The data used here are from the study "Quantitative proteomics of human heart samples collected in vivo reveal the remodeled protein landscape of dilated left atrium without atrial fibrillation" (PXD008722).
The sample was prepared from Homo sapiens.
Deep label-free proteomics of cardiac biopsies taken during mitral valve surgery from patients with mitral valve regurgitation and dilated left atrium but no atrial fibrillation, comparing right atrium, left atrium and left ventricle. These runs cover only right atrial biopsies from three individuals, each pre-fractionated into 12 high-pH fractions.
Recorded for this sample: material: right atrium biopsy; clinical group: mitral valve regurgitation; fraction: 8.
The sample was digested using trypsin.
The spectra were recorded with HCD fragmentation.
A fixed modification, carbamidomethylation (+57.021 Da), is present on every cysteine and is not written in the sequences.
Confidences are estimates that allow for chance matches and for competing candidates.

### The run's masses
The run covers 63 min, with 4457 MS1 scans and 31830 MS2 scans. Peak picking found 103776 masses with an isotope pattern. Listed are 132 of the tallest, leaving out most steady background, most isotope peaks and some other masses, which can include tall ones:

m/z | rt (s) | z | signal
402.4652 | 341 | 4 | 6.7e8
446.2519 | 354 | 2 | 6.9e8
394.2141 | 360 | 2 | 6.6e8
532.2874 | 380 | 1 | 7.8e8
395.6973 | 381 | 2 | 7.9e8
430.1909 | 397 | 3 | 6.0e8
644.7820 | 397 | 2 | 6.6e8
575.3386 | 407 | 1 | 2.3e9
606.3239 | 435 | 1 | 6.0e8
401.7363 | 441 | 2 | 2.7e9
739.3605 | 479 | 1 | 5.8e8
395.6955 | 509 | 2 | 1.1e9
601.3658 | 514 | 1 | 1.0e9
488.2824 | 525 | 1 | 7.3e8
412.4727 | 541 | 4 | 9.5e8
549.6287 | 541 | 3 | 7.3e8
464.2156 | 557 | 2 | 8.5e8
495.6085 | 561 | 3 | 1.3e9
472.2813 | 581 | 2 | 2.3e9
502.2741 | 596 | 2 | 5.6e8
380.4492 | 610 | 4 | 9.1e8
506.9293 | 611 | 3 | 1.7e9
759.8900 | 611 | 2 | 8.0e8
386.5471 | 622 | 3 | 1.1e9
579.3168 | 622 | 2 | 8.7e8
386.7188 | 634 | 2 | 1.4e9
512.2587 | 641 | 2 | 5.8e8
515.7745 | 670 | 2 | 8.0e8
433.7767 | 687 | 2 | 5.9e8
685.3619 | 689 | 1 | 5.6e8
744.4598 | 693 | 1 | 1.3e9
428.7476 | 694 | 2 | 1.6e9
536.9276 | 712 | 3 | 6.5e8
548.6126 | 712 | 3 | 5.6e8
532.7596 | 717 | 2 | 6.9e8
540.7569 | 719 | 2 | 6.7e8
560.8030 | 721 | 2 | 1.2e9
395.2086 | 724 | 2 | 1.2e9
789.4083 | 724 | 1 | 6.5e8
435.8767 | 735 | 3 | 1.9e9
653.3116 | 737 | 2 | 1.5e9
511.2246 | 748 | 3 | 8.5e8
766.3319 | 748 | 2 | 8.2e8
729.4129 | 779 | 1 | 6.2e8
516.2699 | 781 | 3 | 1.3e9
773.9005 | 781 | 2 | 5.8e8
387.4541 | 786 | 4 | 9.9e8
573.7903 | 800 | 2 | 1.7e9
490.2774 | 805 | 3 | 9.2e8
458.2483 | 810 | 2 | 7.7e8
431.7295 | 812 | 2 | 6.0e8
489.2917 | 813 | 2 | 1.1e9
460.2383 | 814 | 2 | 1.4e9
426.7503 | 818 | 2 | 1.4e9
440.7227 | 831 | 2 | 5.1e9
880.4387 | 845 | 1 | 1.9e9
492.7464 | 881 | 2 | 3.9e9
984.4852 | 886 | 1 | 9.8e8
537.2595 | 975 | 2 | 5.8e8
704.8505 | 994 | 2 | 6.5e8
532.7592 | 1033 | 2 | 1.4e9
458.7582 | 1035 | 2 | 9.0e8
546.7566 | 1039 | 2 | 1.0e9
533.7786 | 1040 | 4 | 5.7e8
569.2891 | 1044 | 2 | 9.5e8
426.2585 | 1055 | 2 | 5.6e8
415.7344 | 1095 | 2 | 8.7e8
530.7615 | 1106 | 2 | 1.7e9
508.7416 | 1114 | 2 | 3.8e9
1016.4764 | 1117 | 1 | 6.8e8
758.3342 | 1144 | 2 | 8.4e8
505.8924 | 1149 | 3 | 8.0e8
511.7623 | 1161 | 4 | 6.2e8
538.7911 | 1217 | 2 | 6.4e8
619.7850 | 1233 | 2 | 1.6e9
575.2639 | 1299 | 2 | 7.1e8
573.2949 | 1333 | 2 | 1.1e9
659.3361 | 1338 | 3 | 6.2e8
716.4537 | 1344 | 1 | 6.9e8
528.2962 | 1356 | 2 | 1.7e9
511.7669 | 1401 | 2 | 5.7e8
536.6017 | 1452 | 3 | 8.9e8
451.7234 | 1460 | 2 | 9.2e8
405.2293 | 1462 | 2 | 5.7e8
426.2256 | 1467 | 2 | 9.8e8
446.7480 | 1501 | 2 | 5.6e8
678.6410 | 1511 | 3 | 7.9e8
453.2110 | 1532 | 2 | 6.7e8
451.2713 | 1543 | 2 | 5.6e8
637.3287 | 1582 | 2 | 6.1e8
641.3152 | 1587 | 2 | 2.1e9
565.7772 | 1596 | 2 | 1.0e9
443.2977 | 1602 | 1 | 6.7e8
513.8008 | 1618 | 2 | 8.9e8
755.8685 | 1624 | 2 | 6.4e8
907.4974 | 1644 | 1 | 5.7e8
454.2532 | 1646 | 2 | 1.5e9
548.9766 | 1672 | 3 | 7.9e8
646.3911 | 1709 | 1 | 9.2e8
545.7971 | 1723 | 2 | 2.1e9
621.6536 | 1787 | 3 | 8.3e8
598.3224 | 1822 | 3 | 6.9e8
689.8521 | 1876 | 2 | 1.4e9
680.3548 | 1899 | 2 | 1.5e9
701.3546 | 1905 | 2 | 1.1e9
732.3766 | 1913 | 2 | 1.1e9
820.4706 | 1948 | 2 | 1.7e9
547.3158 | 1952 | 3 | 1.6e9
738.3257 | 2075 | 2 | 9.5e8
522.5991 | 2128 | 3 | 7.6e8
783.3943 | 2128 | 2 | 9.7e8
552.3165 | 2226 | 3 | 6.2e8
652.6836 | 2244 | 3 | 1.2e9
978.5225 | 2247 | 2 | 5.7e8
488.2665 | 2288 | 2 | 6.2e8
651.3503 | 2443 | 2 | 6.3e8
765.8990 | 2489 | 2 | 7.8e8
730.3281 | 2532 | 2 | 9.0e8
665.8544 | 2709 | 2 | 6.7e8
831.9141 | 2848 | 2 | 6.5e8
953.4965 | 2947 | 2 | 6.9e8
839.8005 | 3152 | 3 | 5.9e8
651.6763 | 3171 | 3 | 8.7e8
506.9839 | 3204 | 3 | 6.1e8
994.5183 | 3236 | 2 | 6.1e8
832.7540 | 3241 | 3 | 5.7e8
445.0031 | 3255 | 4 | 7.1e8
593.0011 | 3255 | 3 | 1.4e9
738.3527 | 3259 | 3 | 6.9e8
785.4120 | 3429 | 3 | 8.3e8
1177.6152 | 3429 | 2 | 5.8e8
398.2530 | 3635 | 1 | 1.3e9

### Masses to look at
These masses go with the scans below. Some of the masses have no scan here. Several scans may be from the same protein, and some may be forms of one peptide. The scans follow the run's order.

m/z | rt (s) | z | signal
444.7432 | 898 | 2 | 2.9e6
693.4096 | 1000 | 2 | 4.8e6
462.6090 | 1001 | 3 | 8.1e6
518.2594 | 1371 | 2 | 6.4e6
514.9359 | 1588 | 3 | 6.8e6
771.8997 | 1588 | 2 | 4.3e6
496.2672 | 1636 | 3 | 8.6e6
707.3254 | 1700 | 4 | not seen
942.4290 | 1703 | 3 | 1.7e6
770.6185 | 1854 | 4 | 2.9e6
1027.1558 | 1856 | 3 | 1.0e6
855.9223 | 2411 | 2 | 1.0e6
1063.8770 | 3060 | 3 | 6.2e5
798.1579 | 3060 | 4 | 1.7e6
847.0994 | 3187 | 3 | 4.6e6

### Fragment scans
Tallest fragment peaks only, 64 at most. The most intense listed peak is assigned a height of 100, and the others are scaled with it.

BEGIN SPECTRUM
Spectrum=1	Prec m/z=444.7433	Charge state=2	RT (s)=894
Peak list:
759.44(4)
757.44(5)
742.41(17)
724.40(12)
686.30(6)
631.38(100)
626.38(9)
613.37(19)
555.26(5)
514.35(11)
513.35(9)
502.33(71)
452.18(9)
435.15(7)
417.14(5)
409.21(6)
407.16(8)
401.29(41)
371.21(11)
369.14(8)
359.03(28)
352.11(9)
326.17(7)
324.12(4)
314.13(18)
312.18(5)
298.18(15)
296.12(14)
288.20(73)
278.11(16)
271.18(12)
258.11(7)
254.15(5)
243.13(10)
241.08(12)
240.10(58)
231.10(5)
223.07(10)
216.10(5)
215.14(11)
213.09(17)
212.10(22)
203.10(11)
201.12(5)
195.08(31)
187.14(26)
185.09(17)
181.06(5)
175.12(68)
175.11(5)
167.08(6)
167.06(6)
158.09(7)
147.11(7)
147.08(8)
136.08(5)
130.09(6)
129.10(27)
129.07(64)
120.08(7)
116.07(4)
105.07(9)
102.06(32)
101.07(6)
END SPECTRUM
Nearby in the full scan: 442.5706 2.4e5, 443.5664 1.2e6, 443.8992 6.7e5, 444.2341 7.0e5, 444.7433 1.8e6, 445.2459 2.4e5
Assignment: EQETILR (99%)
Labelled peaks: imm Q 101.07 | a1 102.06 | y1-17 158.09 | y1 175.12 | int TI-28 187.14 | int ET-28 203.10 | int ET-18 213.09 | int TI 215.14 | int ET 231.10 | b2-18 240.10 | b2-17 241.08 | b2 258.11 | y2-17 271.18 | y2 288.20 | b3-18 369.14 | y6-18^2 371.21 | y3 401.29 | y4 502.33 | y5-18 613.37 | y5 631.38 | y6-17 742.41 | y6 759.44

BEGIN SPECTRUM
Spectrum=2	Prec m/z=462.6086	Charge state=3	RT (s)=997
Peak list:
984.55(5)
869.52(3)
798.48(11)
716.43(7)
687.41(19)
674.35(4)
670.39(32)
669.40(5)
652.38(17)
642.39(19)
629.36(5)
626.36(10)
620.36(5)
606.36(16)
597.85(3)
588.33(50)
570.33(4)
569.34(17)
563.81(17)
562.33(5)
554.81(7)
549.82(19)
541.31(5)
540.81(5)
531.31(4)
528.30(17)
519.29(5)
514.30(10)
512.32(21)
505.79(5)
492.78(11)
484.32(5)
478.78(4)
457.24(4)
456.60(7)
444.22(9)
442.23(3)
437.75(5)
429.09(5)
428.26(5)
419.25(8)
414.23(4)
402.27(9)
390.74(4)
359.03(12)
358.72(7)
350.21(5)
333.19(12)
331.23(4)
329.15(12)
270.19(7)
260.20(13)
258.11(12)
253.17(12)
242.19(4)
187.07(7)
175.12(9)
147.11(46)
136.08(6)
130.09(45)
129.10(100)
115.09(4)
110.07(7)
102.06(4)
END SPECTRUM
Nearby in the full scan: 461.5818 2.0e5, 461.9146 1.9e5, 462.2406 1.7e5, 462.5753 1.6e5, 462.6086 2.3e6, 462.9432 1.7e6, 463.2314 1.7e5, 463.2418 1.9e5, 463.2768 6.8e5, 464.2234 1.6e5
Assignment: IRIEGTKGEAALK (99%)
Labelled peaks: imm E 102.06 | y1-18 129.10 | y1-17 130.09 | y1 147.11 | int EG 187.07 | y2-18 242.19 | b2-17 253.17 | int GEA 258.11 | y2 260.20 | b2 270.19 | int GEAA 329.15 | y3 331.23 | y7-17^2 350.21 | y7^2 358.72 | b7-18^2 390.74 | y4 402.27 | b8-18^2 419.25 | b8^2 428.26 | y9^2 437.75 | prec-18^3 456.60 | a4 484.32 | b9^2 492.78 | b4 512.32 | b10-18^2 519.29 | b10^2 528.30 | y5 531.31 | y11-18^2 549.82 | b11-18^2 554.81 | b11^2 563.81 | b5 569.34 | y6-18 570.33 | y6 588.33 | b12^2 620.36 | a6 642.39 | b6-18 652.38 | b6 670.39 | y7 716.43 | b7 798.48 | b9 984.55

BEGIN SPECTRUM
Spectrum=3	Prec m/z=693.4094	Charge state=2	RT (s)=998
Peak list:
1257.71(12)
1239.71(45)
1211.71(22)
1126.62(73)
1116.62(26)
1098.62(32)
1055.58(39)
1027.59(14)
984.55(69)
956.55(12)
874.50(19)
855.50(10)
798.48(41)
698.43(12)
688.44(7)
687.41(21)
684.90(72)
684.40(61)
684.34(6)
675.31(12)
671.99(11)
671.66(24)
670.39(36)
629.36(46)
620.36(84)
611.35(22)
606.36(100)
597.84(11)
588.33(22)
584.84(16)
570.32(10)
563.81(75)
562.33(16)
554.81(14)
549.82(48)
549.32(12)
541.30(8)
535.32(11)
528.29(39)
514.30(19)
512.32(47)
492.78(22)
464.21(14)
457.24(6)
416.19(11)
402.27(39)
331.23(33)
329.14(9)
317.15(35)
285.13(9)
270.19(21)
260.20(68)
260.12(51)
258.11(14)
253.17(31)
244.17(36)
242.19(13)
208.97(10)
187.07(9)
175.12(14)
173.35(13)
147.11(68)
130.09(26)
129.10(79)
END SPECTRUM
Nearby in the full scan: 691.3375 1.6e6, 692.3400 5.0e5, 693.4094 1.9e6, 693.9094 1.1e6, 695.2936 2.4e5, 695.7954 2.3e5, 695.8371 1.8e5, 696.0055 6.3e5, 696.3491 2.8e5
Same neutral mass as scan 2, at another charge and at about the same time. The peaks in common include scan 2's b10^2, b11^2, b12^2, y1, y2, y3, y4 and y6.
Assignment: IRIEGTKGEAALK (99%)
Labelled peaks: y1-18 129.10 | y1-17 130.09 | y1 147.11 | int EG 187.07 | y2-18 242.19 | b2-17 253.17 | int GEA 258.11 | y2 260.20 | b2 270.19 | int GEAA 329.14 | y3 331.23 | y4 402.27 | b9^2 492.78 | b4 512.32 | b10^2 528.29 | y11-18^2 549.82 | b11-18^2 554.81 | b11^2 563.81 | y6-18 570.32 | y6 588.33 | b12-18^2 611.35 | b12^2 620.36 | b6 670.39 | prec-18^2 684.40 | prec-17^2 684.90 | b7 798.48 | b8 855.50 | y9 874.50 | a9 956.55 | b9 984.55 | a10 1027.59 | b10 1055.58 | y11-18 1098.62 | y11 1116.62 | b11 1126.62 | a12 1211.71 | b12 1239.71

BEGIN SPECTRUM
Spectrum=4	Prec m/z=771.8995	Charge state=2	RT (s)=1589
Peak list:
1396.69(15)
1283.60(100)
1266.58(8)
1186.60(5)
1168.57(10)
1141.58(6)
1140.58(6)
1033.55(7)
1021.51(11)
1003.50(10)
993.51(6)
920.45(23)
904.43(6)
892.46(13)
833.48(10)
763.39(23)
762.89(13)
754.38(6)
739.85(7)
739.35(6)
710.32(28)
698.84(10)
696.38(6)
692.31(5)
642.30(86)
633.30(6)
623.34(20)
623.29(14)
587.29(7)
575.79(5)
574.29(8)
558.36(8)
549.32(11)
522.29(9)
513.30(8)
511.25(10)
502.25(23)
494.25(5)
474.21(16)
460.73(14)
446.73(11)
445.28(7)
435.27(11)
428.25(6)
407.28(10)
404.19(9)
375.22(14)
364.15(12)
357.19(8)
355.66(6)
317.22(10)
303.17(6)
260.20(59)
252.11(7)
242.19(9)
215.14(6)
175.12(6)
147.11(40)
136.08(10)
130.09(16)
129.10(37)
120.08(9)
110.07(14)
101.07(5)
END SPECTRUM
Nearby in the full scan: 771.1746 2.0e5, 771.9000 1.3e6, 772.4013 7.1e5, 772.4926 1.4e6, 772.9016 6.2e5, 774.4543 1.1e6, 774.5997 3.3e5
Assignment: RAEHESPITFDLK (99%)
Labelled peaks: imm H 110.07 | imm F 120.08 | y1-18 129.10 | y1-17 130.09 | y1 147.11 | int IT 215.14 | y2-18 242.19 | y2 260.20 | b6^2 355.66 | b3 357.19 | int TFD 364.15 | y3 375.22 | b7^2 404.19 | b8^2 460.73 | b4 494.25 | b9-18^2 502.25 | b9^2 511.25 | y4 522.29 | int PITFD 574.29 | b10-18^2 575.79 | b5 623.29 | y5 623.34 | b11-18^2 633.30 | b11^2 642.30 | b6-18 692.31 | b12^2 698.84 | b6 710.32 | prec-18^2 762.89 | prec-17^2 763.39 | y7 833.48 | a9 993.51 | b9-18 1003.50 | b9 1021.51 | a10 1140.58 | a10 13C 1141.58 | b10 1168.57 | y10 1186.60 | b11-17 1266.58 | b11 1283.60 | b12 1396.69

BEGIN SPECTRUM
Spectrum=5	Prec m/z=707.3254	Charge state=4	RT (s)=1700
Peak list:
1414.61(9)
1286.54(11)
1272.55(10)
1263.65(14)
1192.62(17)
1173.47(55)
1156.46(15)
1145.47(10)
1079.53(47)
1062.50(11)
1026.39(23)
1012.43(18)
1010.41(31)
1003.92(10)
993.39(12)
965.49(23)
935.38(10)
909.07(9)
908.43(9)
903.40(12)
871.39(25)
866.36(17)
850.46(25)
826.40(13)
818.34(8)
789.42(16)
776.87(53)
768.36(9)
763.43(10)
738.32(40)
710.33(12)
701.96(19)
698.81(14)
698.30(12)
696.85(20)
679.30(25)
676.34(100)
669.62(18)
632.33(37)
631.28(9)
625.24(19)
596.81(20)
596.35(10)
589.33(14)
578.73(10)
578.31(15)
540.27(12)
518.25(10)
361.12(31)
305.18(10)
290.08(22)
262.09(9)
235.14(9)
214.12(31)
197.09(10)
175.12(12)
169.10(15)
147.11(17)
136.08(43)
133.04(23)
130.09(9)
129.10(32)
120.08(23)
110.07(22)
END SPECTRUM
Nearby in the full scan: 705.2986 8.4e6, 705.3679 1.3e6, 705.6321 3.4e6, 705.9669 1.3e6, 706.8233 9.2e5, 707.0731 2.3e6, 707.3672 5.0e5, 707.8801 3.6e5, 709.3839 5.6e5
Assignment: VNTEDHQGEYVCEALNDSGKTATSAK at M+2 (99%)
Labelled peaks: imm H 110.07 | y1-18 129.10 | y1-17 130.09 | imm C(cam) 133.04 | imm Y 136.08 | y1 147.11 | b2-17 197.09 | b2 214.12 | int CE-28 262.09 | int CE 290.08 | y3 305.18 | int CEA 361.12 | y15^3 518.25 | y11^2 540.27 | y6 578.31 | b10-17^2 578.73 | y12^2 596.81 | y13^2 632.33 | y14^2 696.85 | y20^3 710.33 | y8 763.43 | y15-17^2 768.36 | y15^2 776.87 | y16^2 826.40 | y9 850.46 | y25^3 909.07 | y10 965.49 | b9-17 993.39 | b9 1010.41 | y11-17 1062.50 | y11 1079.53 | b10-17 1156.46 | b10 1173.47 | y12 1192.62 | y13 1263.65 | b11 1272.55

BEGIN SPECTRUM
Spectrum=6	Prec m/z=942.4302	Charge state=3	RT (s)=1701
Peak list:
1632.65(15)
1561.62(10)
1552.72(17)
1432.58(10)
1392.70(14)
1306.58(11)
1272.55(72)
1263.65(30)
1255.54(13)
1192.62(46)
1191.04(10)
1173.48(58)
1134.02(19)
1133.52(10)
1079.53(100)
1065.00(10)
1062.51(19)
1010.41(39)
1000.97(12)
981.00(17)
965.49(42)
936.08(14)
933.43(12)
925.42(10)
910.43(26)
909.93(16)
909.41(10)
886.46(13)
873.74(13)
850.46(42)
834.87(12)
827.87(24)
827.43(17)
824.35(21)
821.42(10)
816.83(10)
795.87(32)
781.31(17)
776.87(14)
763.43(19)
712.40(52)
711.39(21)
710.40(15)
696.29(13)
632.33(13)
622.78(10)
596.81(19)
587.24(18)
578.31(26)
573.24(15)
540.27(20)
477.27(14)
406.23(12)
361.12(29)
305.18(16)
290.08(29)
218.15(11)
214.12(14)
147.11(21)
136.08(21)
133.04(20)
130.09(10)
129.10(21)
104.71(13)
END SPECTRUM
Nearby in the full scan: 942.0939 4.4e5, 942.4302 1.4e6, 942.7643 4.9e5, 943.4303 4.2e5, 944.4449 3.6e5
Assignment: VNTEDHQGEYVCEALNDSGKTATSAK at M+1 (99%)
Labelled peaks: y1-18 129.10 | y1-17 130.09 | imm C(cam) 133.04 | imm Y 136.08 | y1 147.11 | b2 214.12 | y2 218.15 | int CE 290.08 | y3 305.18 | int CEA 361.12 | y4 406.23 | y5 477.27 | y11^2 540.27 | y6 578.31 | b10^2 587.24 | y12^2 596.81 | y13^2 632.33 | b6 696.29 | y8 763.43 | y15^2 776.87 | b13^2 781.31 | b14^2 816.83 | b7 824.35 | y9 850.46 | prec-18^3 936.08 | y10 965.49 | y19^2 1000.97 | b9 1010.41 | y11-17 1062.51 | y20^2 1065.00 | y11 1079.53 | y21^2 1133.52 | y21^2 13C 1134.02 | b10 1173.48 | y22^2 1191.04 | y12 1192.62 | y13 1263.65 | b11 1272.55 | y14 1392.70 | b12 1432.58 | y15 1552.72 | b13 1561.62 | b14 1632.65

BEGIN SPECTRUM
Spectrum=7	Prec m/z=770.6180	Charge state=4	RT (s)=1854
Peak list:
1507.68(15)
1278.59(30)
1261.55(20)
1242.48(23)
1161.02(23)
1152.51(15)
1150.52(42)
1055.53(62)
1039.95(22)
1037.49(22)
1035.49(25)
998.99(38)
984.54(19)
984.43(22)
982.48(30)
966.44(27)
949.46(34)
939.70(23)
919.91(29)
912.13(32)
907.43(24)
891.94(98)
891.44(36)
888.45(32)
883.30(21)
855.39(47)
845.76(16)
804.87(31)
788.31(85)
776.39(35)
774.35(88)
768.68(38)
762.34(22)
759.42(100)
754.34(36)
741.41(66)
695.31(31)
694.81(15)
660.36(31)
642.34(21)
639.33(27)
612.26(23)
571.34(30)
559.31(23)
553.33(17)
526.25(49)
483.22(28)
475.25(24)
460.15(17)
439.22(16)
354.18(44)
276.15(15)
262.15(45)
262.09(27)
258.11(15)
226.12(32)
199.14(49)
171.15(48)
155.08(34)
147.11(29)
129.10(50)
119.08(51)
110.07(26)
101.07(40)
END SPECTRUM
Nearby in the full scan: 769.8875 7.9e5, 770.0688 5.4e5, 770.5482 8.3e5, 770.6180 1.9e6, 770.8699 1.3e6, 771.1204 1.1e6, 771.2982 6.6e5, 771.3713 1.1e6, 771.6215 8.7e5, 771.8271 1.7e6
Assignment: STKLETVPGAQEETTTQQDQMHLSYEK (99%)
Labelled peaks: imm Q 101.07 | imm H 110.07 | y1-18 129.10 | y1 147.11 | int PG 155.08 | int PGA 226.12 | int QE 258.11 | y2 276.15 | int PGAQ 354.18 | y3 439.22 | int PGAQE 483.22 | y4 526.25 | b5 559.31 | int PGAQEE 612.26 | y5 639.33 | b6-18 642.34 | b6 660.36 | y11-18^2 694.81 | y11-17^2 695.31 | b7-18 741.41 | y12^2 754.34 | b7 759.42 | y20^3 774.35 | y6 776.39 | y13^2 804.87 | y14^2 855.39 | y7 907.43 | y15^2 919.91 | y16^2 984.43 | b10 984.54 | y8 1035.49 | y17-17^2 1039.95 | y9 1150.52 | y20-17^2 1152.51 | y20^2 1161.02 | y10-17 1261.55 | y12 1507.68

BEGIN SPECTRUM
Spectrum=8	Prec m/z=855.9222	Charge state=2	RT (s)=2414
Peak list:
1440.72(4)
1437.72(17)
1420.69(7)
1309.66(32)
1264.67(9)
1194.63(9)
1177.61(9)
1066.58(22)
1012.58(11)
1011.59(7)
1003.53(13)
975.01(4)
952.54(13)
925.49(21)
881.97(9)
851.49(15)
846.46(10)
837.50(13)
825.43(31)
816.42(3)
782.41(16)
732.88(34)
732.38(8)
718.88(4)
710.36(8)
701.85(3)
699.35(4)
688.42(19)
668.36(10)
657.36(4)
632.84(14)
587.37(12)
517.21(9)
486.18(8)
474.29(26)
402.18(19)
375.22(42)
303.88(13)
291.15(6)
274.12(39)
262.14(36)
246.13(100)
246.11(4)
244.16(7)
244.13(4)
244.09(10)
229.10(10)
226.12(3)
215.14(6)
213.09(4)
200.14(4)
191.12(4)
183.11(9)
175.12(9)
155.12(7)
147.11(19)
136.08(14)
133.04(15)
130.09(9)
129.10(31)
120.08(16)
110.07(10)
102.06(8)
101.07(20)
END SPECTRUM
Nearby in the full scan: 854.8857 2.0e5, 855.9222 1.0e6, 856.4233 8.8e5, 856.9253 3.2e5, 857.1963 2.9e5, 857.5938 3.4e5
Assignment: CLQDQNTYTLVIDK (99%)
Labelled peaks: imm Q 101.07 | y1-18 129.10 | y1-17 130.09 | a1 133.04 | imm Y 136.08 | y1 147.11 | int TL 215.14 | int QD 244.09 | y2-18 244.13 | a2 246.13 | y2 262.14 | b2 274.12 | y3 375.22 | b3 402.18 | y4 474.29 | b4 517.21 | y5 587.37 | y6 688.42 | y12-18^2 710.36 | y7 851.49 | y8 952.54 | y9 1066.58 | y10-17 1177.61 | y10 1194.63 | y11 1309.66 | y12-17 1420.69 | y12 1437.72

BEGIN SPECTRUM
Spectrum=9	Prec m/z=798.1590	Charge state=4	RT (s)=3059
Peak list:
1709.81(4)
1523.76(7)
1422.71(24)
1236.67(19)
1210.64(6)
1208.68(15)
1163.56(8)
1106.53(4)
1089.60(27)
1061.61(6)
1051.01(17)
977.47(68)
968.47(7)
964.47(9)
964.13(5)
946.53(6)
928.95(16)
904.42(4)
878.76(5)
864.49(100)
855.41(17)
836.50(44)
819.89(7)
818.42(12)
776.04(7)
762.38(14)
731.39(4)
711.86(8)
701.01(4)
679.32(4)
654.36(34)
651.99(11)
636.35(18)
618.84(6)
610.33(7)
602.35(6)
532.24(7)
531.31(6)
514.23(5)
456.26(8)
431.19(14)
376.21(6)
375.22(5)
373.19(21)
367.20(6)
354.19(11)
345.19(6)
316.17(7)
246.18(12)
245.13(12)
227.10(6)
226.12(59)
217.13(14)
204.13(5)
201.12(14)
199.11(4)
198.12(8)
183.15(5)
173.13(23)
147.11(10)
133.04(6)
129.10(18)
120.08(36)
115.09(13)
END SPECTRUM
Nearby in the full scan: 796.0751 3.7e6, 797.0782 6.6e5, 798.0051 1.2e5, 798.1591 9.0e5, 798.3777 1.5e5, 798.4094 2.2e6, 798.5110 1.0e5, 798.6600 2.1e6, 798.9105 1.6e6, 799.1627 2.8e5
Assignment: VRAEPTPLPQFPFADTPDTYKSEAGVEVK (99%)
Labelled peaks: b2-17^2 120.08 | y1-18 129.10 | y1 147.11 | int PQ-28 198.12 | int PT 199.11 | int FP-28 217.13 | int PQ 226.12 | int EP 227.10 | int FP 245.13 | y2 246.18 | int PFA 316.17 | b7-18^2 367.20 | int PQF 373.19 | y3 375.22 | b7^2 376.21 | int PFAD 431.19 | b4 456.26 | y5 531.31 | int PFADT 532.24 | y6 602.35 | b11-17^2 610.33 | b11^2 618.84 | b6-18 636.35 | y18^3 651.99 | b6 654.36 | y19^3 701.01 | y13^2 711.86 | y7 731.39 | y14^2 762.38 | y21^3 776.04 | y8 818.42 | y15^2 819.89 | a8 836.50 | y16^2 855.41 | b8 864.49 | y17^2 928.95 | y9 946.53 | y18-18^2 968.47 | y18^2 977.47 | y19^2 1051.01 | a10 1061.61 | b10 1089.60 | y20-17^2 1106.53 | y21^2 1163.56 | a11 1208.68 | y11 1210.64 | b11 1236.67 | y13 1422.71 | y14 1523.76 | y16 1709.81

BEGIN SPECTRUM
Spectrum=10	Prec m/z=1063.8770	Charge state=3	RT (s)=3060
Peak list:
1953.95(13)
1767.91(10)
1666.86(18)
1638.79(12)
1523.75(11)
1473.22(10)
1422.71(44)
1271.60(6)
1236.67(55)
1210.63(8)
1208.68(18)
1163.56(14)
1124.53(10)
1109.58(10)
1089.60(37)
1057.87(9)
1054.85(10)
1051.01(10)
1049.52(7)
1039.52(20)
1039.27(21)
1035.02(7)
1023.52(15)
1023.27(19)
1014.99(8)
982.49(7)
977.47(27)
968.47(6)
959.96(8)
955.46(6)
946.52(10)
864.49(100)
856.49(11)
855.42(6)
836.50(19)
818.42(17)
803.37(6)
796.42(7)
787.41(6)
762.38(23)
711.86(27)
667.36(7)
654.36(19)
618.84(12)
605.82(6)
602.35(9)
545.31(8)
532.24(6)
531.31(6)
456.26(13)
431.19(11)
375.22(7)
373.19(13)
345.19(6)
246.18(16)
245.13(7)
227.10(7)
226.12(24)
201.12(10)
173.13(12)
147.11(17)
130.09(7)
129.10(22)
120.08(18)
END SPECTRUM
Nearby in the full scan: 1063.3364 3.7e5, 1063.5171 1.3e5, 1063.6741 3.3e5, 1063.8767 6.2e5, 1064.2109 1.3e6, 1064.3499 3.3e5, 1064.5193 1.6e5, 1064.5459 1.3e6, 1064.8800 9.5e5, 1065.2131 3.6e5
Same neutral mass as scan 9, at another charge and at about the same time. Recurring here: that scan's y13, y13^2, y14, y14^2, y16^2, y18^2, y19^2 and y21^2.
Assignment: VRAEPTPLPQFPFADTPDTYKSEAGVEVK (99%)
Labelled peaks: b2-17^2 120.08 | y1-18 129.10 | y1-17 130.09 | y1 147.11 | int PQ 226.12 | int EP 227.10 | int FP 245.13 | y2 246.18 | int PQF 373.19 | y3 375.22 | int PFAD 431.19 | b4 456.26 | y5 531.31 | int PFADT 532.24 | b10^2 545.31 | y6 602.35 | y11^2 605.82 | b11^2 618.84 | b6 654.36 | b12^2 667.36 | y13^2 711.86 | y14^2 762.38 | y8 818.42 | a8 836.50 | y16^2 855.42 | b8 864.49 | y9 946.52 | y18-18^2 968.47 | y18^2 977.47 | y19^2 1051.01 | prec-18^3 1057.87 | b10 1089.60 | y10 1109.58 | y21^2 1163.56 | a11 1208.68 | y11 1210.63 | b11 1236.67 | y13 1422.71 | y14 1523.75 | y15 1638.79 | b15 1666.86 | b16 1767.91 | y18 1953.95

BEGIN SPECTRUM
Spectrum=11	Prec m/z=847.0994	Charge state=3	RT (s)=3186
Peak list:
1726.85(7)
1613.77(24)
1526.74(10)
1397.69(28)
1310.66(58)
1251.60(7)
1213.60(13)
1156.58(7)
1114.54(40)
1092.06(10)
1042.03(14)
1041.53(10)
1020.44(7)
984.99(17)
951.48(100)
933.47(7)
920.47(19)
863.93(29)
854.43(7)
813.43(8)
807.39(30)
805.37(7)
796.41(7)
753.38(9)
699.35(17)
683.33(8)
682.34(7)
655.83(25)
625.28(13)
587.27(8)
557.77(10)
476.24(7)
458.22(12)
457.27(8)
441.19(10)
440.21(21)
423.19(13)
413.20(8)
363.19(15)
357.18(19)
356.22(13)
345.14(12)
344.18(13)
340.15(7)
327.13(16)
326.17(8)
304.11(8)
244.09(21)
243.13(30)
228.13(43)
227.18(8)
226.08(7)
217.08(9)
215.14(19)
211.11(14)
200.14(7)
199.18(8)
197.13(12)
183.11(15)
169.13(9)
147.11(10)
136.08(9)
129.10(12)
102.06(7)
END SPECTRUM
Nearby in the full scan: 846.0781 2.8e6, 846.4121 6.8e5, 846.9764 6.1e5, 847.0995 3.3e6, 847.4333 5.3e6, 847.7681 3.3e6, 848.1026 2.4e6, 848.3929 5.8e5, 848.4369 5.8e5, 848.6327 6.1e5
Assignment: INETLELLSESPVYPTKFDSEK (99%)
Labelled peaks: imm E 102.06 | y1-18 129.10 | imm Y 136.08 | y1 147.11 | int PV-28 169.13 | int PV 197.13 | int LL-28 199.18 | a2 200.14 | b2-17 211.11 | int TL 215.14 | int SE 217.08 | int NE-18 226.08 | int LL 227.18 | b2 228.13 | int LE 243.13 | int NE 244.09 | int SES 304.11 | int ETL-18 326.17 | int NET-18 327.13 | b3-17 340.15 | int ETL 344.18 | int NET 345.14 | int LEL 356.22 | b3 357.18 | y3 363.19 | int ESPV 413.20 | b4-18 440.21 | b4-17 441.19 | int TLEL 457.27 | b4 458.22 | y8^2 476.24 | y9^2 557.77 | y5 625.28 | y11^2 655.83 | b6-18 682.34 | b6-17 683.33 | y12^2 699.35 | y6 753.38 | b7-17 796.41 | y14^2 807.39 | b7 813.43 | y7 854.43 | y15^2 863.93 | y16^2 920.47 | y8-18 933.47 | y8 951.48 | y17^2 984.99 | y18^2 1041.53 | y18^2 13C 1042.03 | y19^2 1092.06 | y9 1114.54 | y20^2 1156.58 | y10 1213.60 | y11 1310.66 | y12 1397.69 | y13 1526.74 | y14 1613.77 | y15 1726.85

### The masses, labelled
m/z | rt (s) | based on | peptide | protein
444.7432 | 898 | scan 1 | EQETILR | TTN
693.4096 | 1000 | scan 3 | IRIEGTKGEAALK | TTN
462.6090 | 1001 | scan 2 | IRIEGTKGEAALK | TTN
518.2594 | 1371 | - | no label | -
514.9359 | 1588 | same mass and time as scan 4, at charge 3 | RAEHESPITFDLK | a variant or close relative of TTN
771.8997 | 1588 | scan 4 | RAEHESPITFDLK | a variant or close relative of TTN
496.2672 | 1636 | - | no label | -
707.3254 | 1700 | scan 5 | VNTEDHQGEYVCEALNDSGKTATSAK at M+2 | TTN
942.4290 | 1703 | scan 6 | VNTEDHQGEYVCEALNDSGKTATSAK at M+1 | TTN
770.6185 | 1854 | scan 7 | STKLETVPGAQEETTTQQDQMHLSYEK | TTN
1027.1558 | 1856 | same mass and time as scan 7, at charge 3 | STKLETVPGAQEETTTQQDQMHLSYEK | TTN
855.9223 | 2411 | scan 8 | CLQDQNTYTLVIDK | TTN
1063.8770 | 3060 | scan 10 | VRAEPTPLPQFPFADTPDTYKSEAGVEVK | TTN
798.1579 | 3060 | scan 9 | VRAEPTPLPQFPFADTPDTYKSEAGVEVK | TTN
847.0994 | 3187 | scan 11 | INETLELLSESPVYPTKFDSEK | TTN

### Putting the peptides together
- Scans 1, 2, 3, 4, 5, 6, 7, 8, 9, 10 and 11: 8 peptides of Titin (TTN, Q8WZ42) or of its close relatives.